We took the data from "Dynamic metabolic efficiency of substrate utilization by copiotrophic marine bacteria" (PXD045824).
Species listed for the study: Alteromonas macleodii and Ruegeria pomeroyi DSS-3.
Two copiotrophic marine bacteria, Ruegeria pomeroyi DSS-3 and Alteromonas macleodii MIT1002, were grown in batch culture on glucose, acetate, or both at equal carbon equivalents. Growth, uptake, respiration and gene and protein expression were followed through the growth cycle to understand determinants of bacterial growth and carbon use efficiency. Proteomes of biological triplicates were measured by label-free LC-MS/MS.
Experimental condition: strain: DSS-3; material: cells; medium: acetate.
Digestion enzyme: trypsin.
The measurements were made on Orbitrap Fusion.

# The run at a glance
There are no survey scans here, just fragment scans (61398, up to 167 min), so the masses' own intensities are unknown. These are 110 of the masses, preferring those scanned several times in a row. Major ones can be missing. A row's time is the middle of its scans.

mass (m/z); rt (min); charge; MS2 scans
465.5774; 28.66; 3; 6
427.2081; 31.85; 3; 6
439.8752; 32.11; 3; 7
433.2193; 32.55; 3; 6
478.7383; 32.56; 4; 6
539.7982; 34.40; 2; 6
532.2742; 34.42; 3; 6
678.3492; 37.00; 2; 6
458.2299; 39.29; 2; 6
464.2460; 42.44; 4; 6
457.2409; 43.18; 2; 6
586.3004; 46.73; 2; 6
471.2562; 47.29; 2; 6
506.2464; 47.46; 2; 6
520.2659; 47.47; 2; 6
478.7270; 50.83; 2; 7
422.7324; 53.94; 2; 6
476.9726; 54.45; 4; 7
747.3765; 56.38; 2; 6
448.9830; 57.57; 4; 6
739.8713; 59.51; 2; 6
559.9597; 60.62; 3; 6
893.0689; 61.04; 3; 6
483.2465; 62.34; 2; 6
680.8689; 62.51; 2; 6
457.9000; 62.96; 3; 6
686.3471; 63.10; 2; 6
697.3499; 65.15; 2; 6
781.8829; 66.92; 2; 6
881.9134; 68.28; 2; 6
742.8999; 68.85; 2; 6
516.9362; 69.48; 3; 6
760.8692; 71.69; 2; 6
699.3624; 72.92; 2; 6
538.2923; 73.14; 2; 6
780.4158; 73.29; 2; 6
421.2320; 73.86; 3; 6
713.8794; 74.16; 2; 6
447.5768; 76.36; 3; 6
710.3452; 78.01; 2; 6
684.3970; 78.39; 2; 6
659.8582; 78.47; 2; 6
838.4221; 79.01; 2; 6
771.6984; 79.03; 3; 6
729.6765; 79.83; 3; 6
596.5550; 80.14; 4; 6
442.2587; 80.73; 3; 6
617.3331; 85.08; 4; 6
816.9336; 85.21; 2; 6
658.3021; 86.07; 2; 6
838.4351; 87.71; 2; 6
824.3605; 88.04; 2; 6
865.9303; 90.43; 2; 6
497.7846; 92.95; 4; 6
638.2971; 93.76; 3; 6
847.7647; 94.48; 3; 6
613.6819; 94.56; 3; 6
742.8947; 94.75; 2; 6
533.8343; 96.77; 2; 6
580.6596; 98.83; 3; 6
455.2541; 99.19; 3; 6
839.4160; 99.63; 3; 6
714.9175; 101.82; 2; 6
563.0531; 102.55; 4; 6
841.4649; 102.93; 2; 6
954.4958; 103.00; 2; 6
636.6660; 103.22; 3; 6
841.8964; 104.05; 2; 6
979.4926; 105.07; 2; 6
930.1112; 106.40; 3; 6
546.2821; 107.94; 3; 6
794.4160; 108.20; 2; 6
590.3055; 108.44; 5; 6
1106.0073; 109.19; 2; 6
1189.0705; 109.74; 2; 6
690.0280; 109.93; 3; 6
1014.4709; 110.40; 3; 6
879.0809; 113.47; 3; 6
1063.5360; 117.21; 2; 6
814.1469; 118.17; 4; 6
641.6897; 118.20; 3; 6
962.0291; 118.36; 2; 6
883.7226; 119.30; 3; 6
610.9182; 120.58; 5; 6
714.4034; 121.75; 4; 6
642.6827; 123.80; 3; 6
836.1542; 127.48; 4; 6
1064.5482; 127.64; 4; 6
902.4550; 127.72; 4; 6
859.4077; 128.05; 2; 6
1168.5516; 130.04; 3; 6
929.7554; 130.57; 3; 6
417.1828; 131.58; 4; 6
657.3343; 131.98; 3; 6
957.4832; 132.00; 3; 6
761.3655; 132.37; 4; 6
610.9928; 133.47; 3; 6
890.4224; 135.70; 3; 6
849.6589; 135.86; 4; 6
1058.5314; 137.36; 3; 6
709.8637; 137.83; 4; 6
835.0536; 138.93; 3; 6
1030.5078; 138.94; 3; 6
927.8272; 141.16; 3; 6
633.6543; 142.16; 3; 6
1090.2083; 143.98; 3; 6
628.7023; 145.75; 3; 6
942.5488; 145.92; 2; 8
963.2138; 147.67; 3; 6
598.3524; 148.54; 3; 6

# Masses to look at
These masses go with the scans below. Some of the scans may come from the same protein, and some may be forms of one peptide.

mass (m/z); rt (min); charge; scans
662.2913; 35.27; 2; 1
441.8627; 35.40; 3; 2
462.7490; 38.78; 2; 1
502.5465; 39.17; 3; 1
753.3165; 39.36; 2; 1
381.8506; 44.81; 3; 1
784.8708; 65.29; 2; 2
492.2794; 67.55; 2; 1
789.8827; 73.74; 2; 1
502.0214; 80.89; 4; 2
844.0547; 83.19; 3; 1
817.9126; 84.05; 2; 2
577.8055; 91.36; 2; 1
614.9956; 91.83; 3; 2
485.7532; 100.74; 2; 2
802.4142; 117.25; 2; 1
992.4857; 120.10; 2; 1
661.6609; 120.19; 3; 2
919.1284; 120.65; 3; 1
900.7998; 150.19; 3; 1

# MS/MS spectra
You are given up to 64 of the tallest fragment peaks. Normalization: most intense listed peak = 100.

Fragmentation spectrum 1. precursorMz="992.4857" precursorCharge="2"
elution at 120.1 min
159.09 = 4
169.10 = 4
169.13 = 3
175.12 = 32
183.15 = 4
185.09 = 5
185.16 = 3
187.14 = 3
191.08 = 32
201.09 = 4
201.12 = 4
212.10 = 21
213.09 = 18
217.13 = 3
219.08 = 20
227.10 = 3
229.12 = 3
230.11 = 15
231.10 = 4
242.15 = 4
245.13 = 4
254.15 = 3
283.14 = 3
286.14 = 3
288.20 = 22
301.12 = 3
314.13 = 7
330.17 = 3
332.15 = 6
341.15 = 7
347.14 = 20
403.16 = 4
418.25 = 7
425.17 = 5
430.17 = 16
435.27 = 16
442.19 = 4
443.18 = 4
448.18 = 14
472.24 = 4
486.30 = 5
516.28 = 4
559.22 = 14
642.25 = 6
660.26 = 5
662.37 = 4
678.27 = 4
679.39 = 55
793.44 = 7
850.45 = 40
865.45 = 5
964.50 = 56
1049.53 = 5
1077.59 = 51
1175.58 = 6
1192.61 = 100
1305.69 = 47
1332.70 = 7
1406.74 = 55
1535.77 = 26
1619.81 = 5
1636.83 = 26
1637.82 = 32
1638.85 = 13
Fragment matches: 175.12 y1; 288.20 y2; 435.27 y3; 679.39 y5; 793.44 y6; 850.45 y7; 964.50 y8; 1077.59 y9; 1192.61 y10; 1305.69 y11; 1406.74 y12; 1535.77 y13; 1636.83 y14; 219.08 b2; 347.14 b3; 448.18 b4; 678.27 b6; 418.25 y3-NH3; 1175.58 y10-NH3; 1619.81 y14-NH3; 430.17 b4-H2O; 559.22 b5-H2O; 660.26 b6-H2O; 191.08 a2; 201.12 int ID-CO; 212.10 int NP; 213.09 int TE-H2O; 217.13 int PF-CO; 229.12 int ID; 230.11 int QT; 231.10 int TE; 245.13 int PF; 314.13 int TET-H2O; 330.17 int TID; 332.15 int TET
Ranking:
1) SMQTETIDLNGNPFFLR with an M+1 precursor	confident, 99%
Protein: Hydrolase, alpha/beta fold family (SPO1258, Q5LU02)

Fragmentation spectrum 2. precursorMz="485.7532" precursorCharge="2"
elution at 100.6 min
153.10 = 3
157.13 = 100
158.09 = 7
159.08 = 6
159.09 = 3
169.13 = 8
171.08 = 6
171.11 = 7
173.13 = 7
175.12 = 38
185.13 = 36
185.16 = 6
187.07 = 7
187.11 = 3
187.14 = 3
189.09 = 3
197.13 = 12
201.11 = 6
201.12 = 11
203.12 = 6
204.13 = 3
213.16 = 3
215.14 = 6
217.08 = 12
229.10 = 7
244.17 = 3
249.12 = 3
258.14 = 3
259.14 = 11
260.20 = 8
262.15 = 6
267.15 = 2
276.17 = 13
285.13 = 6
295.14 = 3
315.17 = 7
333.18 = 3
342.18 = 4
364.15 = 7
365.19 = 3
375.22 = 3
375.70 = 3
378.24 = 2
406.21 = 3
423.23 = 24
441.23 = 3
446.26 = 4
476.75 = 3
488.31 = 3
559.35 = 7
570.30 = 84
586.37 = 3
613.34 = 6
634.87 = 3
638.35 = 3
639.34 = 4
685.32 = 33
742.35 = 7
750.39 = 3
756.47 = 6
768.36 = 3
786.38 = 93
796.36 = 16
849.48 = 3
Fragment matches: 175.12 y1; 276.17 y2; 423.23 y3; 570.30 y4; 685.32 y5; 786.38 y6; 185.13 b2; 158.09 y1-NH3; 259.14 y2-NH3; 406.21 y3-NH3; 768.36 y6-H2O; 441.23 y7-H2O(2+); 157.13 a2; 476.75 precursor-H2O(2+); 187.14 int LT-CO; 189.09 int TD-CO; 197.13 int LT-H2O; 215.14 int LT; 217.08 int TD; 249.12 int FT; 267.15 int FF-CO; 295.14 int FF; 364.15 int TDF
Ranking:
1) ALTDFFTR	confident, 99%
Protein: Hydrolase, alpha/beta fold family (SPO1258, Q5LU02)

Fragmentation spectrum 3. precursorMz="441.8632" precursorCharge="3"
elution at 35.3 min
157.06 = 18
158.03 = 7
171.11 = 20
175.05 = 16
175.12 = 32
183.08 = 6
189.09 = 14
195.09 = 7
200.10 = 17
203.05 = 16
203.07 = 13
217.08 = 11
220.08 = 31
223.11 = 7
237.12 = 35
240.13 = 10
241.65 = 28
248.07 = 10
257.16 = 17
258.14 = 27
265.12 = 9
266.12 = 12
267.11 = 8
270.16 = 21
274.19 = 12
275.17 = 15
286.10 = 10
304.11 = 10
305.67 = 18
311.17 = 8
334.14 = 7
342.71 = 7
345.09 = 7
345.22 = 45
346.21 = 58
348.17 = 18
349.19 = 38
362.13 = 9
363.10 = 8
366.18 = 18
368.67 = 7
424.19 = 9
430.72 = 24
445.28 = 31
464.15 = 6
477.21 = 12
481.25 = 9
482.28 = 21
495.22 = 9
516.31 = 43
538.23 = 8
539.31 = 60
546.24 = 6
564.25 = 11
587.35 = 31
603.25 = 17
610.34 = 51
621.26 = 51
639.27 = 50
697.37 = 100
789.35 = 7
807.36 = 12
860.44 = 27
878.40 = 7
Fragment matches: 175.12 y1; 274.19 y2; 345.22 y3; 482.28 y4; 241.65 y4(2+); 539.31 y5; 270.16 y5(2+); 610.34 y6; 305.67 y6(2+); 697.37 y7; 349.19 y7(2+); 860.44 y8; 430.72 y8(2+); 481.25 y9(2+); 248.07 b2; 363.10 b3; 464.15 b4; 257.16 y2-NH3; 345.09 b3-H2O; 220.08 a2; 171.11 int AV; 189.09 int DT-CO; 195.09 int GH; 203.07 int SD; 217.08 int DT; 237.12 int TY-CO; 265.12 int TY; 266.12 int AGH; 286.10 int SDT-H2O; 304.11 int SDT
Ranking:
1) C[Carbamidomethyl]SDTYSAGHAVR	confident, 99%
Protein: Transcriptional regulator, LysR family (SPO3240, Q5LNG5)
Probable second peptide in the scan: EVHESGPAAVAQK, 3+, precursor 441.56. Ions: 275.17 y2; 346.21 y3; 366.18 b3; 445.28 y4; 495.22 b4; 516.31 y5; 587.35 y6; 639.27 b6; 807.36 b8; 878.40 b9

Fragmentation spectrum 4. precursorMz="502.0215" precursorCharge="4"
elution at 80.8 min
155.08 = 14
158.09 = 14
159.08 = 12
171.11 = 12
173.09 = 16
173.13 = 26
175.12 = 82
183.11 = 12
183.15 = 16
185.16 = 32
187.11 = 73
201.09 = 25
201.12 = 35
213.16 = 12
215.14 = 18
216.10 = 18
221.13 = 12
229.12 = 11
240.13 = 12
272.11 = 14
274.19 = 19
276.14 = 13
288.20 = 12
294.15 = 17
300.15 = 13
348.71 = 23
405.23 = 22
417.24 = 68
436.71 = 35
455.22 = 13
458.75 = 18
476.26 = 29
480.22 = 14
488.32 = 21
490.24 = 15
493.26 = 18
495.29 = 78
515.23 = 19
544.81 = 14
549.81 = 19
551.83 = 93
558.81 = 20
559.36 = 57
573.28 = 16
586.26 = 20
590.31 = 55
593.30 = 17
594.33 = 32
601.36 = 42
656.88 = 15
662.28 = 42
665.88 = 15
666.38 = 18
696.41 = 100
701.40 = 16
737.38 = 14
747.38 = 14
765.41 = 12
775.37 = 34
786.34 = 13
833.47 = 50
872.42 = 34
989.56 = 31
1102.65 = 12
Fragment matches: 175.12 y1; 288.20 y2; 488.32 y4; 559.36 y5; 696.41 y6; 348.71 y6(2+); 833.47 y7; 417.24 y7(2+); 989.56 y9; 495.29 y9(2+); 1102.65 y10; 551.83 y10(2+); 601.36 y11(2+); 665.88 y12(2+); 701.40 y13(2+); 158.09 y1-NH3; 656.88 y12-H2O(2+); 272.11 b3-H2O; 515.23 b6-H2O; 586.26 b7-H2O; 786.34 b9-H2O; 155.08 int AT-H2O; 159.08 int GT; 171.11 int LG; 173.09 int AT; 173.13 int TV-CO; 183.11 int TV-H2O; 185.16 int VL-CO; 187.11 int VS; 201.09 int AE; 201.12 int TV; 213.16 int VL; 216.10 int SGA; 229.12 int EV; 294.15 int GVH; 300.15 int AEV; 666.38 y12(2+) M+1
Ranking:
1) MGTVSGAAEVLGVHHATVIR	confident, 99%
Protein: Transcriptional regulator, LysR family (SPO3240, Q5LNG5)

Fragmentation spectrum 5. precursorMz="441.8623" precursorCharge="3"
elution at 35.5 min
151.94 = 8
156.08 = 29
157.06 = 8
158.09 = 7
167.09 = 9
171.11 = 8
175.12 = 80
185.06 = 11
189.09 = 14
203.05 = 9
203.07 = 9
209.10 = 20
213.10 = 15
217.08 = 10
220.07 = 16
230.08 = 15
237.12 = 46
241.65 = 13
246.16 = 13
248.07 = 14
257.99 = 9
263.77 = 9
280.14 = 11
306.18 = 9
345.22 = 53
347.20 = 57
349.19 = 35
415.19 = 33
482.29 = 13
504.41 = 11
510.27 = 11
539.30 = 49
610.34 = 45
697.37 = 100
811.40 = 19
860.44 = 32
Same precursor as scan 3 and at about the same time. Recurring here: scan 3's y3, y4, y4(2+), y5, y6, y7, y7(2+) and y8.
Fragment matches: 175.12 y1; 345.22 y3; 482.29 y4; 241.65 y4(2+); 539.30 y5; 610.34 y6; 697.37 y7; 349.19 y7(2+); 860.44 y8; 248.07 b2; 158.09 y1-NH3; 220.07 a2; 171.11 int AV; 185.06 int SD-H2O; 189.09 int DT-CO; 203.07 int SD; 209.10 int HA; 217.08 int DT
Ranking:
1) C[Carbamidomethyl]SDTYSAGHAVR	confident, 99%
Protein: Transcriptional regulator, LysR family (SPO3240, Q5LNG5)

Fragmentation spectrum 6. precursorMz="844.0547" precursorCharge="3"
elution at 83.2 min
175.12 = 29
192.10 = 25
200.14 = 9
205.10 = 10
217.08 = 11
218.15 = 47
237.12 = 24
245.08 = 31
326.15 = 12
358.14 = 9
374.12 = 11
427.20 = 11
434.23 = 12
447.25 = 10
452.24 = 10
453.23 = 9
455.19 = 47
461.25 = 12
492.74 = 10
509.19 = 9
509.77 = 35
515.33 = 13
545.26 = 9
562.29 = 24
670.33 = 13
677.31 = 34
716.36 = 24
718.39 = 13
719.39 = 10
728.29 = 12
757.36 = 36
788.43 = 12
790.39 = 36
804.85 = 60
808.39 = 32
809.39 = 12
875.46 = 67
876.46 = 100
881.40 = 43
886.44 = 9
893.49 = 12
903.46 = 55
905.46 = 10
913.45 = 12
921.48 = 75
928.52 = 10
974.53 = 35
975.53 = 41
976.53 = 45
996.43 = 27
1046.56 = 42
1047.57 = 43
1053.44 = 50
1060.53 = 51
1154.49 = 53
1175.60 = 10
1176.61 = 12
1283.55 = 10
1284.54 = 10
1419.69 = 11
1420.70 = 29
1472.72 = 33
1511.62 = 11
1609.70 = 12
Fragment matches: -
Ranking: unknown
Seems to contain ions of: LGVENGHTLPPMETGDGFDQTDAK, 3+, precursor 843.72. Ions: 218.15 y2; 434.23 y4; 562.29 y5; 677.31 y6; 808.39 b8; 881.40 y8; 921.48 b9; 996.43 y9; 1053.44 y10; 1154.49 y11; 1511.62 y14

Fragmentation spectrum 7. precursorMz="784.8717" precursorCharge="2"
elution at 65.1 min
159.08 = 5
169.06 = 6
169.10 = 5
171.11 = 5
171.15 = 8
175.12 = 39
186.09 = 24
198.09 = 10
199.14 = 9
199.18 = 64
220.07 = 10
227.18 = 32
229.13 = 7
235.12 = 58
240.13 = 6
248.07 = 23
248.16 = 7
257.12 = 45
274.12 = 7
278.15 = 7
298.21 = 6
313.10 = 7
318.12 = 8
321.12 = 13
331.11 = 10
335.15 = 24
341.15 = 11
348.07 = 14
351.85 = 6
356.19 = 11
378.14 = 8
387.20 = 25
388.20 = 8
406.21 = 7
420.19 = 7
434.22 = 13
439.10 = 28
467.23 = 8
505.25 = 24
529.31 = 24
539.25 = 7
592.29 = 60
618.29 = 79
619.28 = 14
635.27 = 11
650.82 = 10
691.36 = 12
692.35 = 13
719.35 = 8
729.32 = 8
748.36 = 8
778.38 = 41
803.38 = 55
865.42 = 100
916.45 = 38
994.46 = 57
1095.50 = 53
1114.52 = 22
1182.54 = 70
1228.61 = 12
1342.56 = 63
Fragment matches: 175.12 y1; 335.15 y2; 434.22 y3; 505.25 y4; 592.29 y5; 691.36 y6; 778.38 y7; 865.42 y8; 994.46 y9; 1095.50 y10; 1182.54 y11; 1342.56 y12; 227.18 b2; 387.20 b3; 318.12 y2-NH3; 539.25 y10-H2O(2+); 199.18 a2; 159.08 int SA; 171.11 int AV; 220.07 int C[Carbamidomethyl]S-CO; 248.07 int C[Carbamidomethyl]S
Ranking:
1) LLC[Carbamidomethyl]STESSVSAVC[Carbamidomethyl]R	confident, 99%
Protein: DNA-binding protein, putative (SPO2836, Q5LPL2)

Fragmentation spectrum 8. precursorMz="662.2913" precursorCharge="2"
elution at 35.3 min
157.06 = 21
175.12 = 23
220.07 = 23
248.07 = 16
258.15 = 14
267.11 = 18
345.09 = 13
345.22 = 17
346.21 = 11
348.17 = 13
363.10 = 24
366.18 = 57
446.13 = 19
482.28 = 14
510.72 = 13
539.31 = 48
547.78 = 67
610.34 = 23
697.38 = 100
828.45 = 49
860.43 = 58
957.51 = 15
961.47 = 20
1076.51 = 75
The same neutral mass as scan 3, in a different charge state and at about the same time. The peaks in common include scan 3's b3, y1, y3, y4, y5, y6, y7 and y8.
Fragment matches: 175.12 y1; 345.22 y3; 482.28 y4; 539.31 y5; 610.34 y6; 697.38 y7; 860.43 y8; 961.47 y9; 1076.51 y10; 248.07 b2; 363.10 b3; 345.09 b3-H2O; 446.13 b4-H2O; 220.07 a2
Ranking:
1) C[Carbamidomethyl]SDTYSAGHAVR	confident, 99%
Protein: Transcriptional regulator, LysR family (SPO3240, Q5LNG5)

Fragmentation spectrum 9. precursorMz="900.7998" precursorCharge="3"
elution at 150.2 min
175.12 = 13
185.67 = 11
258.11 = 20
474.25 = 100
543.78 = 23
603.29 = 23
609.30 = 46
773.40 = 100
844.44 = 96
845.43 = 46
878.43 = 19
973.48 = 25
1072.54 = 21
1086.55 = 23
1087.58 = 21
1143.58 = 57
Fragment matches: 175.12 y1; 474.25 y4; 603.29 y5; 773.40 y7; 844.44 y8; 1072.54 y10; 1143.58 y11; 845.43 b7; 973.48 b9; 1086.55 b10; 258.11 int QE
Ranking:
1) QALQQEFGALMLGGIAEVAGLEPAMR	fairly confident, 90%
Protein: D-isomer specific 2-hydroxyacid dehydrogenase family protein (SPO2422, Q5LQR6)

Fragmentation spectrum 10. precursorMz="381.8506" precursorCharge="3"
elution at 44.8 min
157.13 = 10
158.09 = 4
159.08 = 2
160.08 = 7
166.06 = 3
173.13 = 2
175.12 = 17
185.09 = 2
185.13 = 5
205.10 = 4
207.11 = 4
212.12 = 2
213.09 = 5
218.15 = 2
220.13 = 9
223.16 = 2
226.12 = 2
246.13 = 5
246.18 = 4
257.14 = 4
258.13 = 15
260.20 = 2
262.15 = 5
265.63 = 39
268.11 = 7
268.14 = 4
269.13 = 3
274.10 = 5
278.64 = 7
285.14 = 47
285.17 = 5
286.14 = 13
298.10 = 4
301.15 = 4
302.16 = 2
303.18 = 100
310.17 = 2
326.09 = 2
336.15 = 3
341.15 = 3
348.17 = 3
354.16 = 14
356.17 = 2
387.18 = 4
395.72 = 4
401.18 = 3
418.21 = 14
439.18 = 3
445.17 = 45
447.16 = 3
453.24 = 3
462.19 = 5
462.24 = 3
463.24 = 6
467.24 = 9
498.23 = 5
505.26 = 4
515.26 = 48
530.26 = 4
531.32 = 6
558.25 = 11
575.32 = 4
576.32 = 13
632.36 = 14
Fragment matches: 175.12 y1; 303.18 y2; 418.21 y3; 515.26 y4; 258.13 y4(2+); 285.14 b2; 445.17 b3; 558.25 b4; 158.09 y1-NH3; 285.17 y2-H2O; 401.18 y3-NH3; 498.23 y4-NH3; 257.14 a2; 530.26 a4; 157.13 int IA-CO; 185.09 int PD-CO; 185.13 int IA; 213.09 int PD; 298.10 int HC[Carbamidomethyl]; 341.15 int PDQ
Ranking:
1) FHC[Carbamidomethyl]IAPDQR	confident, 99%
Protein: Hydrolase, alpha/beta fold family (SPO1258, Q5LU02)

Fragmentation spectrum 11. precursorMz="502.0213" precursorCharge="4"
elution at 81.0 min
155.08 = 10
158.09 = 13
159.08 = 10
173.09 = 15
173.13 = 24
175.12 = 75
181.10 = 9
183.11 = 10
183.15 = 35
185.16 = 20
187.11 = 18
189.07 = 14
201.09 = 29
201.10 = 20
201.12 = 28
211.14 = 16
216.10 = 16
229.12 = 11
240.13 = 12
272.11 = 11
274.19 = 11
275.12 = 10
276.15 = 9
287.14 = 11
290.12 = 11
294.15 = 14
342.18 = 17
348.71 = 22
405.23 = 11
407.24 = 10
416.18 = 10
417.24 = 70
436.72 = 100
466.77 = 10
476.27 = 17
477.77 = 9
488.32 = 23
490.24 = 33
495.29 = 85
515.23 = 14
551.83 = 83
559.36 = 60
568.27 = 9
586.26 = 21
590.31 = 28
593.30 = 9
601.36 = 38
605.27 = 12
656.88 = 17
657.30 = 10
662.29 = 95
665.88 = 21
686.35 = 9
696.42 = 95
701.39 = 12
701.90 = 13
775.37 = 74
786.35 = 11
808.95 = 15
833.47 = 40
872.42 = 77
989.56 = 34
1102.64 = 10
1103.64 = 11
The same precursor as scan 4 and at about the same time. Recurring here: scan 4's y7(2+), y9, y9(2+), y10, y10(2+), y11(2+), y12(2+) and y13(2+).
Fragment matches: 175.12 y1; 488.32 y4; 559.36 y5; 696.42 y6; 348.71 y6(2+); 833.47 y7; 417.24 y7(2+); 466.77 y8(2+); 989.56 y9; 495.29 y9(2+); 1102.64 y10; 551.83 y10(2+); 601.36 y11(2+); 665.88 y12(2+); 701.39 y13(2+); 808.95 y16(2+); 189.07 b2; 290.12 b3; 158.09 y1-NH3; 656.88 y12-H2O(2+); 272.11 b3-H2O; 515.23 b6-H2O; 586.26 b7-H2O; 657.30 b8-H2O; 786.35 b9-H2O; 155.08 int AT-H2O; 159.08 int GT; 173.09 int AT; 173.13 int TV-CO; 183.11 int TV-H2O; 187.11 int VS; 201.09 int AE; 201.12 int TV; 216.10 int SGA; 229.12 int EV; 275.12 int HH; 287.14 int SGAA; 294.15 int GVH; 407.24 int LGVH; 701.90 y13(2+) M+1; 1103.64 y10 M+1
Ranking:
1) MGTVSGAAEVLGVHHATVIR	confident, 99%
Protein: Transcriptional regulator, LysR family (SPO3240, Q5LNG5)

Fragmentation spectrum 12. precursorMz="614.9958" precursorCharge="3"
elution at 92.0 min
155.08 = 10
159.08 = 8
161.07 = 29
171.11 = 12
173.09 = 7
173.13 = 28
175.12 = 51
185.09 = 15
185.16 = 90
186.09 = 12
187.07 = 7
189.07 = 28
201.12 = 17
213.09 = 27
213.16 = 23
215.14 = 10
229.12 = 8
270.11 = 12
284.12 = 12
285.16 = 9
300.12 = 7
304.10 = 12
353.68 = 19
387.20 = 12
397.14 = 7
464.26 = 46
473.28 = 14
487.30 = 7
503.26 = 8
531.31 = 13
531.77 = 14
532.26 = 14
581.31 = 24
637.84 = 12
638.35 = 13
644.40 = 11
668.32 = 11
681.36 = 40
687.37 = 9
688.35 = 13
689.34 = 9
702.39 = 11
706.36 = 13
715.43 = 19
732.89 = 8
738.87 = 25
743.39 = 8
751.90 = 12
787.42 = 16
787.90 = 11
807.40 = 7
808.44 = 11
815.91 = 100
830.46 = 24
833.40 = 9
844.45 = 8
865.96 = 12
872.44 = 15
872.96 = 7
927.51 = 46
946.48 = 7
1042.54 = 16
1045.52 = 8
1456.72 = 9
Fragment matches: 175.12 y1; 387.20 y3; 706.36 y5; 353.68 y5(2+); 531.77 y8(2+); 581.31 y9(2+); 637.84 y10(2+); 681.36 y11(2+); 738.87 y12(2+); 815.91 y14(2+); 213.16 b2; 688.35 y5-H2O; 807.40 y14-NH3(2+); 185.16 a2; 155.08 int GP; 171.11 int IG; 173.13 int SL-CO; 185.09 int PD-CO; 201.12 int SL; 213.09 int PD; 270.11 int GPD; 300.12 int PDS; 638.35 y10(2+) M+1
Ranking:
1) VIGPDSLVIQDYRPDR	confident, 99%
Protein: Lipoprotein (HW564_15435, A0A850LLG2)

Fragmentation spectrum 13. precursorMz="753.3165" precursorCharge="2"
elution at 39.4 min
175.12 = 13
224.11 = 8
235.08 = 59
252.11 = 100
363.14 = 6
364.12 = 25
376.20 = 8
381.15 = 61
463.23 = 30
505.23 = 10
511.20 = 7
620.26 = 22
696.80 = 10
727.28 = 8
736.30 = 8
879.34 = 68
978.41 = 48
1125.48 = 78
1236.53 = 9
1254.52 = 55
Fragment matches: 175.12 y1; 376.20 y3; 505.23 y4; 620.26 y5; 879.34 y8; 978.41 y9; 1125.48 y10; 1254.52 y11; 252.11 b2; 381.15 b3; 235.08 b2-NH3; 363.14 b3-H2O; 364.12 b3-NH3; 224.11 a2
Ranking:
1) NHEFVGSDDENSR	confident, 99%
Protein: Transcriptional regulator, LysR family (SPO3240, Q5LNG5)

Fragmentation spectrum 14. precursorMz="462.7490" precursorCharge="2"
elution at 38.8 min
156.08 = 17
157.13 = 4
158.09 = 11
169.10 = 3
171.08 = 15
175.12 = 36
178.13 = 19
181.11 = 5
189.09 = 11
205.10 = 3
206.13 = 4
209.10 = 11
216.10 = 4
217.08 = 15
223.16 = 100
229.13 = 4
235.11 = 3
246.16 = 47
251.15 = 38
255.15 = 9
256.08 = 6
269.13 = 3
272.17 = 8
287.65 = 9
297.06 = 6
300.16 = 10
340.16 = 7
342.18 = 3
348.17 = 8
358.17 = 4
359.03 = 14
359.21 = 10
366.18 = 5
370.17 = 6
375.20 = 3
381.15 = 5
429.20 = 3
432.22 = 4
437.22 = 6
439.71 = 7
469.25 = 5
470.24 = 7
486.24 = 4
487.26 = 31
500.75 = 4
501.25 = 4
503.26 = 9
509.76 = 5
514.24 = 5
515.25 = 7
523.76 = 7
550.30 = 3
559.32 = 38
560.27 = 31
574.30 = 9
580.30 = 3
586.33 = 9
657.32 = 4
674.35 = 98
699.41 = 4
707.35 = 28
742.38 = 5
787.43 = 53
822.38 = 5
Fragment matches: 175.12 y1; 246.16 y2; 375.20 y3; 559.32 y5; 674.35 y6; 787.43 y7; 251.15 b2; 366.18 b3; 437.22 b4; 550.30 b5; 158.09 y1-NH3; 229.13 y2-NH3; 358.17 y3-NH3; 657.32 y6-NH3; 348.17 b3-H2O; 223.16 a2; 300.16 int IDA; 429.20 int DAIE
Ranking:
1) HIDAIEAR	confident, 99%
Protein: Transcriptional regulator, LysR family (SPO3240, Q5LNG5)
Probable second peptide in the scan: TDFGAQER, 2+, precursor 462.21. Ions: 217.08 b2; 432.22 y3; 503.26 y4; 707.35 y6; 822.38 y7

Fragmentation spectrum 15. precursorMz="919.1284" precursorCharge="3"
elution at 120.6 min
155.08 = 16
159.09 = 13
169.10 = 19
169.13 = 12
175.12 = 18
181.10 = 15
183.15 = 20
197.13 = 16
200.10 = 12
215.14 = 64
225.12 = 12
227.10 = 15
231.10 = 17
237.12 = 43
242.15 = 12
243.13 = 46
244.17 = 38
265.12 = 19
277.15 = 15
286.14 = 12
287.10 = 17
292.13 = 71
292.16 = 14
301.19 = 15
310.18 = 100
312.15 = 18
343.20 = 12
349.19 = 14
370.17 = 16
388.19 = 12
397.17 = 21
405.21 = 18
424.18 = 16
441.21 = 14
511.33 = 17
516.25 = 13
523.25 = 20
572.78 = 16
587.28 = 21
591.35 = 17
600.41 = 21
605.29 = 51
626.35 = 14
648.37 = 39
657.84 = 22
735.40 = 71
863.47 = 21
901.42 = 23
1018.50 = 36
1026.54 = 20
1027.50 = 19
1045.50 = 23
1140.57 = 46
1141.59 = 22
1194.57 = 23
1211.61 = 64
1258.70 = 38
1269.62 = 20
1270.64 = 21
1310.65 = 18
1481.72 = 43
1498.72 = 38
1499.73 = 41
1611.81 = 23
Fragment matches: 310.18 y2; 591.35 y5; 648.37 y6; 735.40 y7; 863.47 y8; 1026.54 y9; 1140.57 y10; 1211.61 y11; 1310.65 y12; 1498.72 y14; 1611.81 y15; 243.13 b2; 605.29 b5; 1045.50 b10; 1194.57 y11-NH3; 1481.72 y14-NH3; 1018.50 y20-H2O(2+); 225.12 b2-H2O; 388.19 b3-H2O; 516.25 b4-H2O; 587.28 b5-H2O; 215.14 a2; 155.08 int GP; 169.10 int AP; 200.10 int QA; 277.15 int LY; 292.13 int YQ; 370.17 int PASN; 405.21 int LYQ; 1499.73 y14 M+1
Ranking:
1) ELYQAPASNAVLGMVANYQSGPAIYK	confident, 99%
Protein: Branched-chain amino acid ABC transporter, periplasmic branched-chain amino acid-binding protein (SPOA0300, Q5LKS9)

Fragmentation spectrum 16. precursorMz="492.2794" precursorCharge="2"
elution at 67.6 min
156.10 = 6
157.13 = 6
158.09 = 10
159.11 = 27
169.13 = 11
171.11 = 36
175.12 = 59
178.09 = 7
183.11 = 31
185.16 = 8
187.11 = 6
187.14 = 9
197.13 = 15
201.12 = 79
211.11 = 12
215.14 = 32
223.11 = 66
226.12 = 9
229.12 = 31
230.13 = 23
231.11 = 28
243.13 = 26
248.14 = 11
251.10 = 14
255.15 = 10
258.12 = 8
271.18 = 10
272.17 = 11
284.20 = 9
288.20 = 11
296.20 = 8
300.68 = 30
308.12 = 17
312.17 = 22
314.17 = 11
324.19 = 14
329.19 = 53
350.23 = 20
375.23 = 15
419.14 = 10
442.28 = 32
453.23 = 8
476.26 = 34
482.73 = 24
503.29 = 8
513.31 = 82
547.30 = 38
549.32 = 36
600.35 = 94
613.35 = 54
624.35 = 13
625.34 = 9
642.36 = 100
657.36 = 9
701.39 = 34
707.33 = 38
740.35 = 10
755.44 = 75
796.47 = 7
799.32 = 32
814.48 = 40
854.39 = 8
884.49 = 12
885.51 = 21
Fragment matches: 175.12 y1; 272.17 y2; 329.19 y3; 442.28 y4; 513.31 y5; 642.36 y6; 755.44 y7; 229.12 b2; 158.09 y1-NH3; 255.15 y2-NH3; 312.17 y3-NH3; 624.35 y6-H2O; 625.34 y6-NH3; 211.11 b2-H2O; 324.19 b3-H2O; 453.23 b4-H2O; 201.12 a2; 314.17 int IEA
Ranking:
1) EVIEALGPR	confident, 99%
Protein: D-isomer specific 2-hydroxyacid dehydrogenase family protein (SPO2422, Q5LQR6)
Probable second peptide in the scan: VALTPQSLR, 2+, precursor 492.79. Ions: 171.11 b2; 284.20 b3; 288.20 y2; 375.23 y3; 503.29 y4; 600.35 y5; 701.39 y6; 814.48 y7; 885.51 y8

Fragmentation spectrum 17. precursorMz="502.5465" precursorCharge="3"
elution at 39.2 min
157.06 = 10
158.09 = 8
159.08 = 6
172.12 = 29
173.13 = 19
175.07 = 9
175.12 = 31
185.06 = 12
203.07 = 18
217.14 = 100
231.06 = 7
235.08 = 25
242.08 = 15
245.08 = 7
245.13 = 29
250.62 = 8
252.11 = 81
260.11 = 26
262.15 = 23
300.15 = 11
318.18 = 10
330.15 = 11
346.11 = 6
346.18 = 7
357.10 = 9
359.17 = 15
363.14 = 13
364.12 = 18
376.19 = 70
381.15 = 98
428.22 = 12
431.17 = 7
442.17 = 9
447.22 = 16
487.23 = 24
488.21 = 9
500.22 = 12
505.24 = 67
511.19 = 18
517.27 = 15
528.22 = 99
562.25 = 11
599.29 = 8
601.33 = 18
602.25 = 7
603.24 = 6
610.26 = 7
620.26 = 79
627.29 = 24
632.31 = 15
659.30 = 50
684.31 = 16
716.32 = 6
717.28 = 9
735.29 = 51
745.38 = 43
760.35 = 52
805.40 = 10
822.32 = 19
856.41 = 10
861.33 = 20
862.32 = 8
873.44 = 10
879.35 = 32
Same neutral mass as scan 13, at another charge and at about the same time. The peaks in common include scan 13's b2, b3, y1, y3, y4, y5 and y8.
Fragment matches: 175.12 y1; 262.15 y2; 376.19 y3; 505.24 y4; 620.26 y5; 735.29 y6; 822.32 y7; 879.35 y8; 252.11 b2; 381.15 b3; 528.22 b4; 627.29 b5; 684.31 b6; 158.09 y1-NH3; 359.17 y3-NH3; 487.23 y4-H2O; 488.21 y4-NH3; 602.25 y5-H2O; 717.28 y6-H2O; 861.33 y8-H2O; 862.32 y8-NH3; 431.17 y8-H2O(2+); 235.08 b2-NH3; 363.14 b3-H2O; 364.12 b3-NH3; 511.19 b4-NH3; 610.26 b5-NH3; 500.22 a4; 599.29 a5; 175.07 int SD-CO; 185.06 int SD-H2O; 203.07 int SD; 231.06 int DD; 245.08 int DE
Ranking:
1) NHEFVGSDDENSR	confident, 99%
Protein: Transcriptional regulator, LysR family (SPO3240, Q5LNG5)
Probable second peptide in the scan: MQIDAQGNK, 2+, precursor 502.74. Ions: 260.11 b2; 318.18 y3; 517.27 y5; 745.38 y7; 873.44 y8

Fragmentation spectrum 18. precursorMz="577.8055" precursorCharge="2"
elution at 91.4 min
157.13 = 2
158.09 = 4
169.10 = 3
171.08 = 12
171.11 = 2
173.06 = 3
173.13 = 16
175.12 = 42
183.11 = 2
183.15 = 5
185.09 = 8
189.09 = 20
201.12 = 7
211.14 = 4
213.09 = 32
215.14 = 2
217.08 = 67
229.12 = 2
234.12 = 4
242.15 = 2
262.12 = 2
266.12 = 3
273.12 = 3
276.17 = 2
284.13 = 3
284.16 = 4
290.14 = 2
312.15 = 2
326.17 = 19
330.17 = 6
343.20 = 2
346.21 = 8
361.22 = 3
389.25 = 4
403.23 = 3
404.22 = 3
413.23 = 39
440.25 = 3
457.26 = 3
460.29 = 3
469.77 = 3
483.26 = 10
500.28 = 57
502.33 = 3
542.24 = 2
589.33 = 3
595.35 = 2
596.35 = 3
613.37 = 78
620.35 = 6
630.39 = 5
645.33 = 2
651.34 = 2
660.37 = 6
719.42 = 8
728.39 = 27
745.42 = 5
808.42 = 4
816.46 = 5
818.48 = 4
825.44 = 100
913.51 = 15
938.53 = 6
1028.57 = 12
Fragment matches: 175.12 y1; 290.14 y2; 403.23 y3; 500.28 y4; 613.37 y5; 728.39 y6; 825.44 y7; 413.23 y7(2+); 938.53 y8; 469.77 y8(2+); 217.08 b2; 330.17 b3; 542.24 b5; 158.09 y1-NH3; 273.12 y2-NH3; 483.26 y4-NH3; 595.35 y5-H2O; 808.42 y7-NH3; 404.22 y7-H2O(2+); 312.15 b3-H2O; 189.09 a2; 183.15 int LP-CO; 185.09 int PD-CO; 201.12 int DL-CO; 211.14 int LP; 213.09 int PD; 229.12 int DL; 326.17 int DLP; 651.34 int PDLPLD
Ranking:
1) TDLPDLPLDR	confident, 99%
Protein: Hydrolase, alpha/beta fold family (SPO1258, Q5LU02)

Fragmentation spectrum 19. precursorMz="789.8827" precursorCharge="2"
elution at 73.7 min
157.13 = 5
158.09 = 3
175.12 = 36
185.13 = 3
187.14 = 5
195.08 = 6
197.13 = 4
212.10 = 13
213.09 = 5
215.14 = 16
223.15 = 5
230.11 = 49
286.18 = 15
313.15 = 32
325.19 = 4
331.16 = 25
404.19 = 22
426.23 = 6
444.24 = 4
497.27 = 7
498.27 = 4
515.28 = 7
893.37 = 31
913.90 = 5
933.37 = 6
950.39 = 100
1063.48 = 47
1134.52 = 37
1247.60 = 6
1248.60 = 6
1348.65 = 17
Fragment matches: 175.12 y1; 404.19 y3; 893.37 y7; 950.39 y8; 1063.48 y9; 1134.52 y10; 1247.60 y11; 1348.65 y12; 230.11 b2; 331.16 b3; 444.24 b4; 515.28 b5; 158.09 y1-NH3; 933.37 y8-NH3; 212.10 b2-H2O; 213.09 b2-NH3; 313.15 b3-H2O; 426.23 b4-H2O; 497.27 b5-H2O; 157.13 int LA-CO; 185.13 int LA; 187.14 int TL-CO; 197.13 int TL-H2O; 215.14 int TL; 286.18 int TLA; 1248.60 y11 M+1
Ranking:
1) TQTLAIGPYNDNDR with an M+1 precursor	confident, 99%
Protein: D-isomer specific 2-hydroxyacid dehydrogenase family protein (SPO2422, Q5LQR6)

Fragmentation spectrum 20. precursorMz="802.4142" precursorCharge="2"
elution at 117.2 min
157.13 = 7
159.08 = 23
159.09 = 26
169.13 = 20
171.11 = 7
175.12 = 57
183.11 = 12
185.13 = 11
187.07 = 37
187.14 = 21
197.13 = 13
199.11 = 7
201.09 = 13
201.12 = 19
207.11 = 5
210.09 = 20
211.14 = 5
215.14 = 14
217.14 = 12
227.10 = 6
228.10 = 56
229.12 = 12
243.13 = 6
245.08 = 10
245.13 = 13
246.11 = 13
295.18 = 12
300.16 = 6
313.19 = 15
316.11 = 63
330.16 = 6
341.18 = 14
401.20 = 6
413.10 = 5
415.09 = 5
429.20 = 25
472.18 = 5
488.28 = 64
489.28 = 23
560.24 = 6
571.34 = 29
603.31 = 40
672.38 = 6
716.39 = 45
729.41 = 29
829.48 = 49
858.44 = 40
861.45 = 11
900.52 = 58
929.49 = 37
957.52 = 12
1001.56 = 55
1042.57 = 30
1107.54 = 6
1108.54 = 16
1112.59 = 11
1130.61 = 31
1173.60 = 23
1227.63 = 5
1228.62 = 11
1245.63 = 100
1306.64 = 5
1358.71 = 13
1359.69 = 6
Fragment matches: 175.12 y1; 488.28 y4; 603.31 y5; 716.39 y6; 829.48 y7; 900.52 y8; 1001.56 y9; 1130.61 y10; 1245.63 y11; 1358.71 y12; 246.11 b3; 1112.59 y10-H2O; 1227.63 y11-H2O; 228.10 b3-H2O; 341.18 b4-H2O; 157.13 int AL-CO; 159.08 int DA-CO; 185.13 int AL; 187.07 int DA; 187.14 int TI-CO; 197.13 int TI-H2O; 201.12 int ID-CO; 215.14 int TI; 229.12 int ID; 243.13 int LE; 245.08 int DE; 300.16 int LDA; 330.16 int TID; 429.20 int DALE
Ranking:
1) GSTIDETALLDALER	confident, 99%
Protein: D-isomer specific 2-hydroxyacid dehydrogenase family protein (SPO2422, Q5LQR6)

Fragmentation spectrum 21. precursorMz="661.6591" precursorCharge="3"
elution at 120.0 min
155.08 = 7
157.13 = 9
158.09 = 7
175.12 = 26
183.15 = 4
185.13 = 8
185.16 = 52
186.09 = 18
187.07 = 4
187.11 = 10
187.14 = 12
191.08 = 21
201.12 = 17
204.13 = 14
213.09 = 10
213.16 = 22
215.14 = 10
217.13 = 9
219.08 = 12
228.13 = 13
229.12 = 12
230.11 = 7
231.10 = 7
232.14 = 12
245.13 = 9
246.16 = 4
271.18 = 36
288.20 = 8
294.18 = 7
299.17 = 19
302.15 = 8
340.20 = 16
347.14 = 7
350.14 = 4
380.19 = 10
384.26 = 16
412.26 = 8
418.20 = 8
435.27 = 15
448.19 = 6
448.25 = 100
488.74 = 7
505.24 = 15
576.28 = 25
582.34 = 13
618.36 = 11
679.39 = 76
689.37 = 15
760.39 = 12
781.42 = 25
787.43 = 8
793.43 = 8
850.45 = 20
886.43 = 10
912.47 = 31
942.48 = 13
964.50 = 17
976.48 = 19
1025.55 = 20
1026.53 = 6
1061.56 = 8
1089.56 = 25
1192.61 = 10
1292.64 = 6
Fragment matches: 175.12 y1; 288.20 y2; 435.27 y3; 582.34 y4; 679.39 y5; 340.20 y5(2+); 793.43 y6; 850.45 y7; 964.50 y8; 1192.61 y10; 219.08 b2; 347.14 b3; 158.09 y1-NH3; 271.18 y2-NH3; 191.08 a2
Ranking:
1) SMQTETIDLNGNPFFLR	confident, 99%
Protein: Hydrolase, alpha/beta fold family (SPO1258, Q5LU02)
Probable second peptide in the scan: AGGLLMYGIPGFK, 2+, precursor 662.36. Ions: 186.09 b3; 294.18 y2; 299.17 b4; 412.26 b5; 448.25 y4; 618.36 y6; 781.42 y7; 912.47 y8; 1025.55 y9

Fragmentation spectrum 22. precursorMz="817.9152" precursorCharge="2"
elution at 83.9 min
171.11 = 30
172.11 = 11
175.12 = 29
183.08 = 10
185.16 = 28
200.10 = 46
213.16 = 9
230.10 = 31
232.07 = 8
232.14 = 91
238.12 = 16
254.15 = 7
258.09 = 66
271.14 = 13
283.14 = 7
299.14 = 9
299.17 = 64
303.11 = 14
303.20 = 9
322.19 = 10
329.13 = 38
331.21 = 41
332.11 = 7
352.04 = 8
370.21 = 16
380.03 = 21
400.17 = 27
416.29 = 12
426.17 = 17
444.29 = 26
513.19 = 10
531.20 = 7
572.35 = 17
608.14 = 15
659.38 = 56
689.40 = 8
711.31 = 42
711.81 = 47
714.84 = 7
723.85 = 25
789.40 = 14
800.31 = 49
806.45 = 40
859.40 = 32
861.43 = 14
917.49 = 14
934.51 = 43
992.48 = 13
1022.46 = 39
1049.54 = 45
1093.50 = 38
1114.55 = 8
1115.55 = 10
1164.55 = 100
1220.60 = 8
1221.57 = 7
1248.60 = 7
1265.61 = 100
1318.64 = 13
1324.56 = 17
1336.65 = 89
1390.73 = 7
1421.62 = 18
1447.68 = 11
Fragment matches: 175.12 y1; 232.14 y2; 331.21 y3; 444.29 y4; 572.35 y5; 659.38 y6; 806.45 y7; 934.51 y8; 1049.54 y9; 1265.61 y11; 1336.65 y12; 171.11 b2; 299.17 b3; 370.21 b4; 917.49 y8-NH3; 1318.64 y12-H2O; 1447.68 y13-NH3; 723.85 y13-H2O(2+); 172.11 int AQ-CO; 185.16 int LV-CO; 200.10 int AQ; 213.16 int LV; 271.14 int AQA; 332.11 int TDD
Ranking:
1) VAQATDDQFSQLVGR	fairly confident, 90%
Protein: Transcriptional regulator, LysR family (SPO3240, Q5LNG5)

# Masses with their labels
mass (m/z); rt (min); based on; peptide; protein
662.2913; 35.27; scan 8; C[Carbamidomethyl]SDTYSAGHAVR; Transcriptional regulator, LysR family (Q5LNG5)
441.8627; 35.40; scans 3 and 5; C[Carbamidomethyl]SDTYSAGHAVR; Transcriptional regulator, LysR family (Q5LNG5)
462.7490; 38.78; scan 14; HIDAIEAR; Transcriptional regulator, LysR family (Q5LNG5)
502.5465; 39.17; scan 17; NHEFVGSDDENSR; Transcriptional regulator, LysR family (Q5LNG5)
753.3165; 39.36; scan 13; NHEFVGSDDENSR; Transcriptional regulator, LysR family (Q5LNG5)
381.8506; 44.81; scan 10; FHC[Carbamidomethyl]IAPDQR; Hydrolase, alpha/beta fold family (Q5LU02)
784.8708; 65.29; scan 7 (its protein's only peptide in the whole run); LLC[Carbamidomethyl]STESSVSAVC[Carbamidomethyl]R; DNA-binding protein, putative (Q5LPL2) (rests on one peptide)
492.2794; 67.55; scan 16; EVIEALGPR; D-isomer specific 2-hydroxyacid dehydrogenase family protein (Q5LQR6)
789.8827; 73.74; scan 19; TQTLAIGPYNDNDR with an M+1 precursor; D-isomer specific 2-hydroxyacid dehydrogenase family protein (Q5LQR6)
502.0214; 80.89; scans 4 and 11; MGTVSGAAEVLGVHHATVIR; Transcriptional regulator, LysR family (Q5LNG5)
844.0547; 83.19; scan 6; not assigned; -
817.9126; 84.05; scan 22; VAQATDDQFSQLVGR; Transcriptional regulator, LysR family (Q5LNG5)
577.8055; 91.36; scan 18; TDLPDLPLDR; Hydrolase, alpha/beta fold family (Q5LU02)
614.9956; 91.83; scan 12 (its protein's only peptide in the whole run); VIGPDSLVIQDYRPDR; Lipoprotein (A0A850LLG2) (rests on one peptide)
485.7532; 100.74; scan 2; ALTDFFTR; Hydrolase, alpha/beta fold family (Q5LU02)
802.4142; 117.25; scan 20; GSTIDETALLDALER; D-isomer specific 2-hydroxyacid dehydrogenase family protein (Q5LQR6)
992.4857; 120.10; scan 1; SMQTETIDLNGNPFFLR with an M+1 precursor; Hydrolase, alpha/beta fold family (Q5LU02)
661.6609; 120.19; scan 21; SMQTETIDLNGNPFFLR; Hydrolase, alpha/beta fold family (Q5LU02)
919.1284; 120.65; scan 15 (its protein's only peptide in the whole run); ELYQAPASNAVLGMVANYQSGPAIYK; Branched-chain amino acid ABC transporter, periplasmic branched-chain amino acid-binding protein (Q5LKS9) (rests on one peptide)
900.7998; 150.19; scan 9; QALQQEFGALMLGGIAEVAGLEPAMR; D-isomer specific 2-hydroxyacid dehydrogenase family protein (Q5LQR6)

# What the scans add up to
- Scans 1, 2, 10, 18 and 21: 4 peptides of Hydrolase, alpha/beta fold family (SPO1258, Q5LU02). These scans cover residues 2-18, 52-60, 167-174 and 222-231 of its 299 residues.
- Scans 3, 4, 5, 8, 11, 13, 14, 17 and 22: 5 peptides of Transcriptional regulator, LysR family (SPO3240, Q5LNG5). These scans cover residues 16-43, 68-82, 186-198 and 218-229 of its 292 residues.
- Scans 9, 16, 19 and 20: 4 peptides of D-isomer specific 2-hydroxyacid dehydrogenase family protein (SPO2422, Q5LQR6). These scans cover residues 2-41, 214-222 and 231-245 of its 313 residues.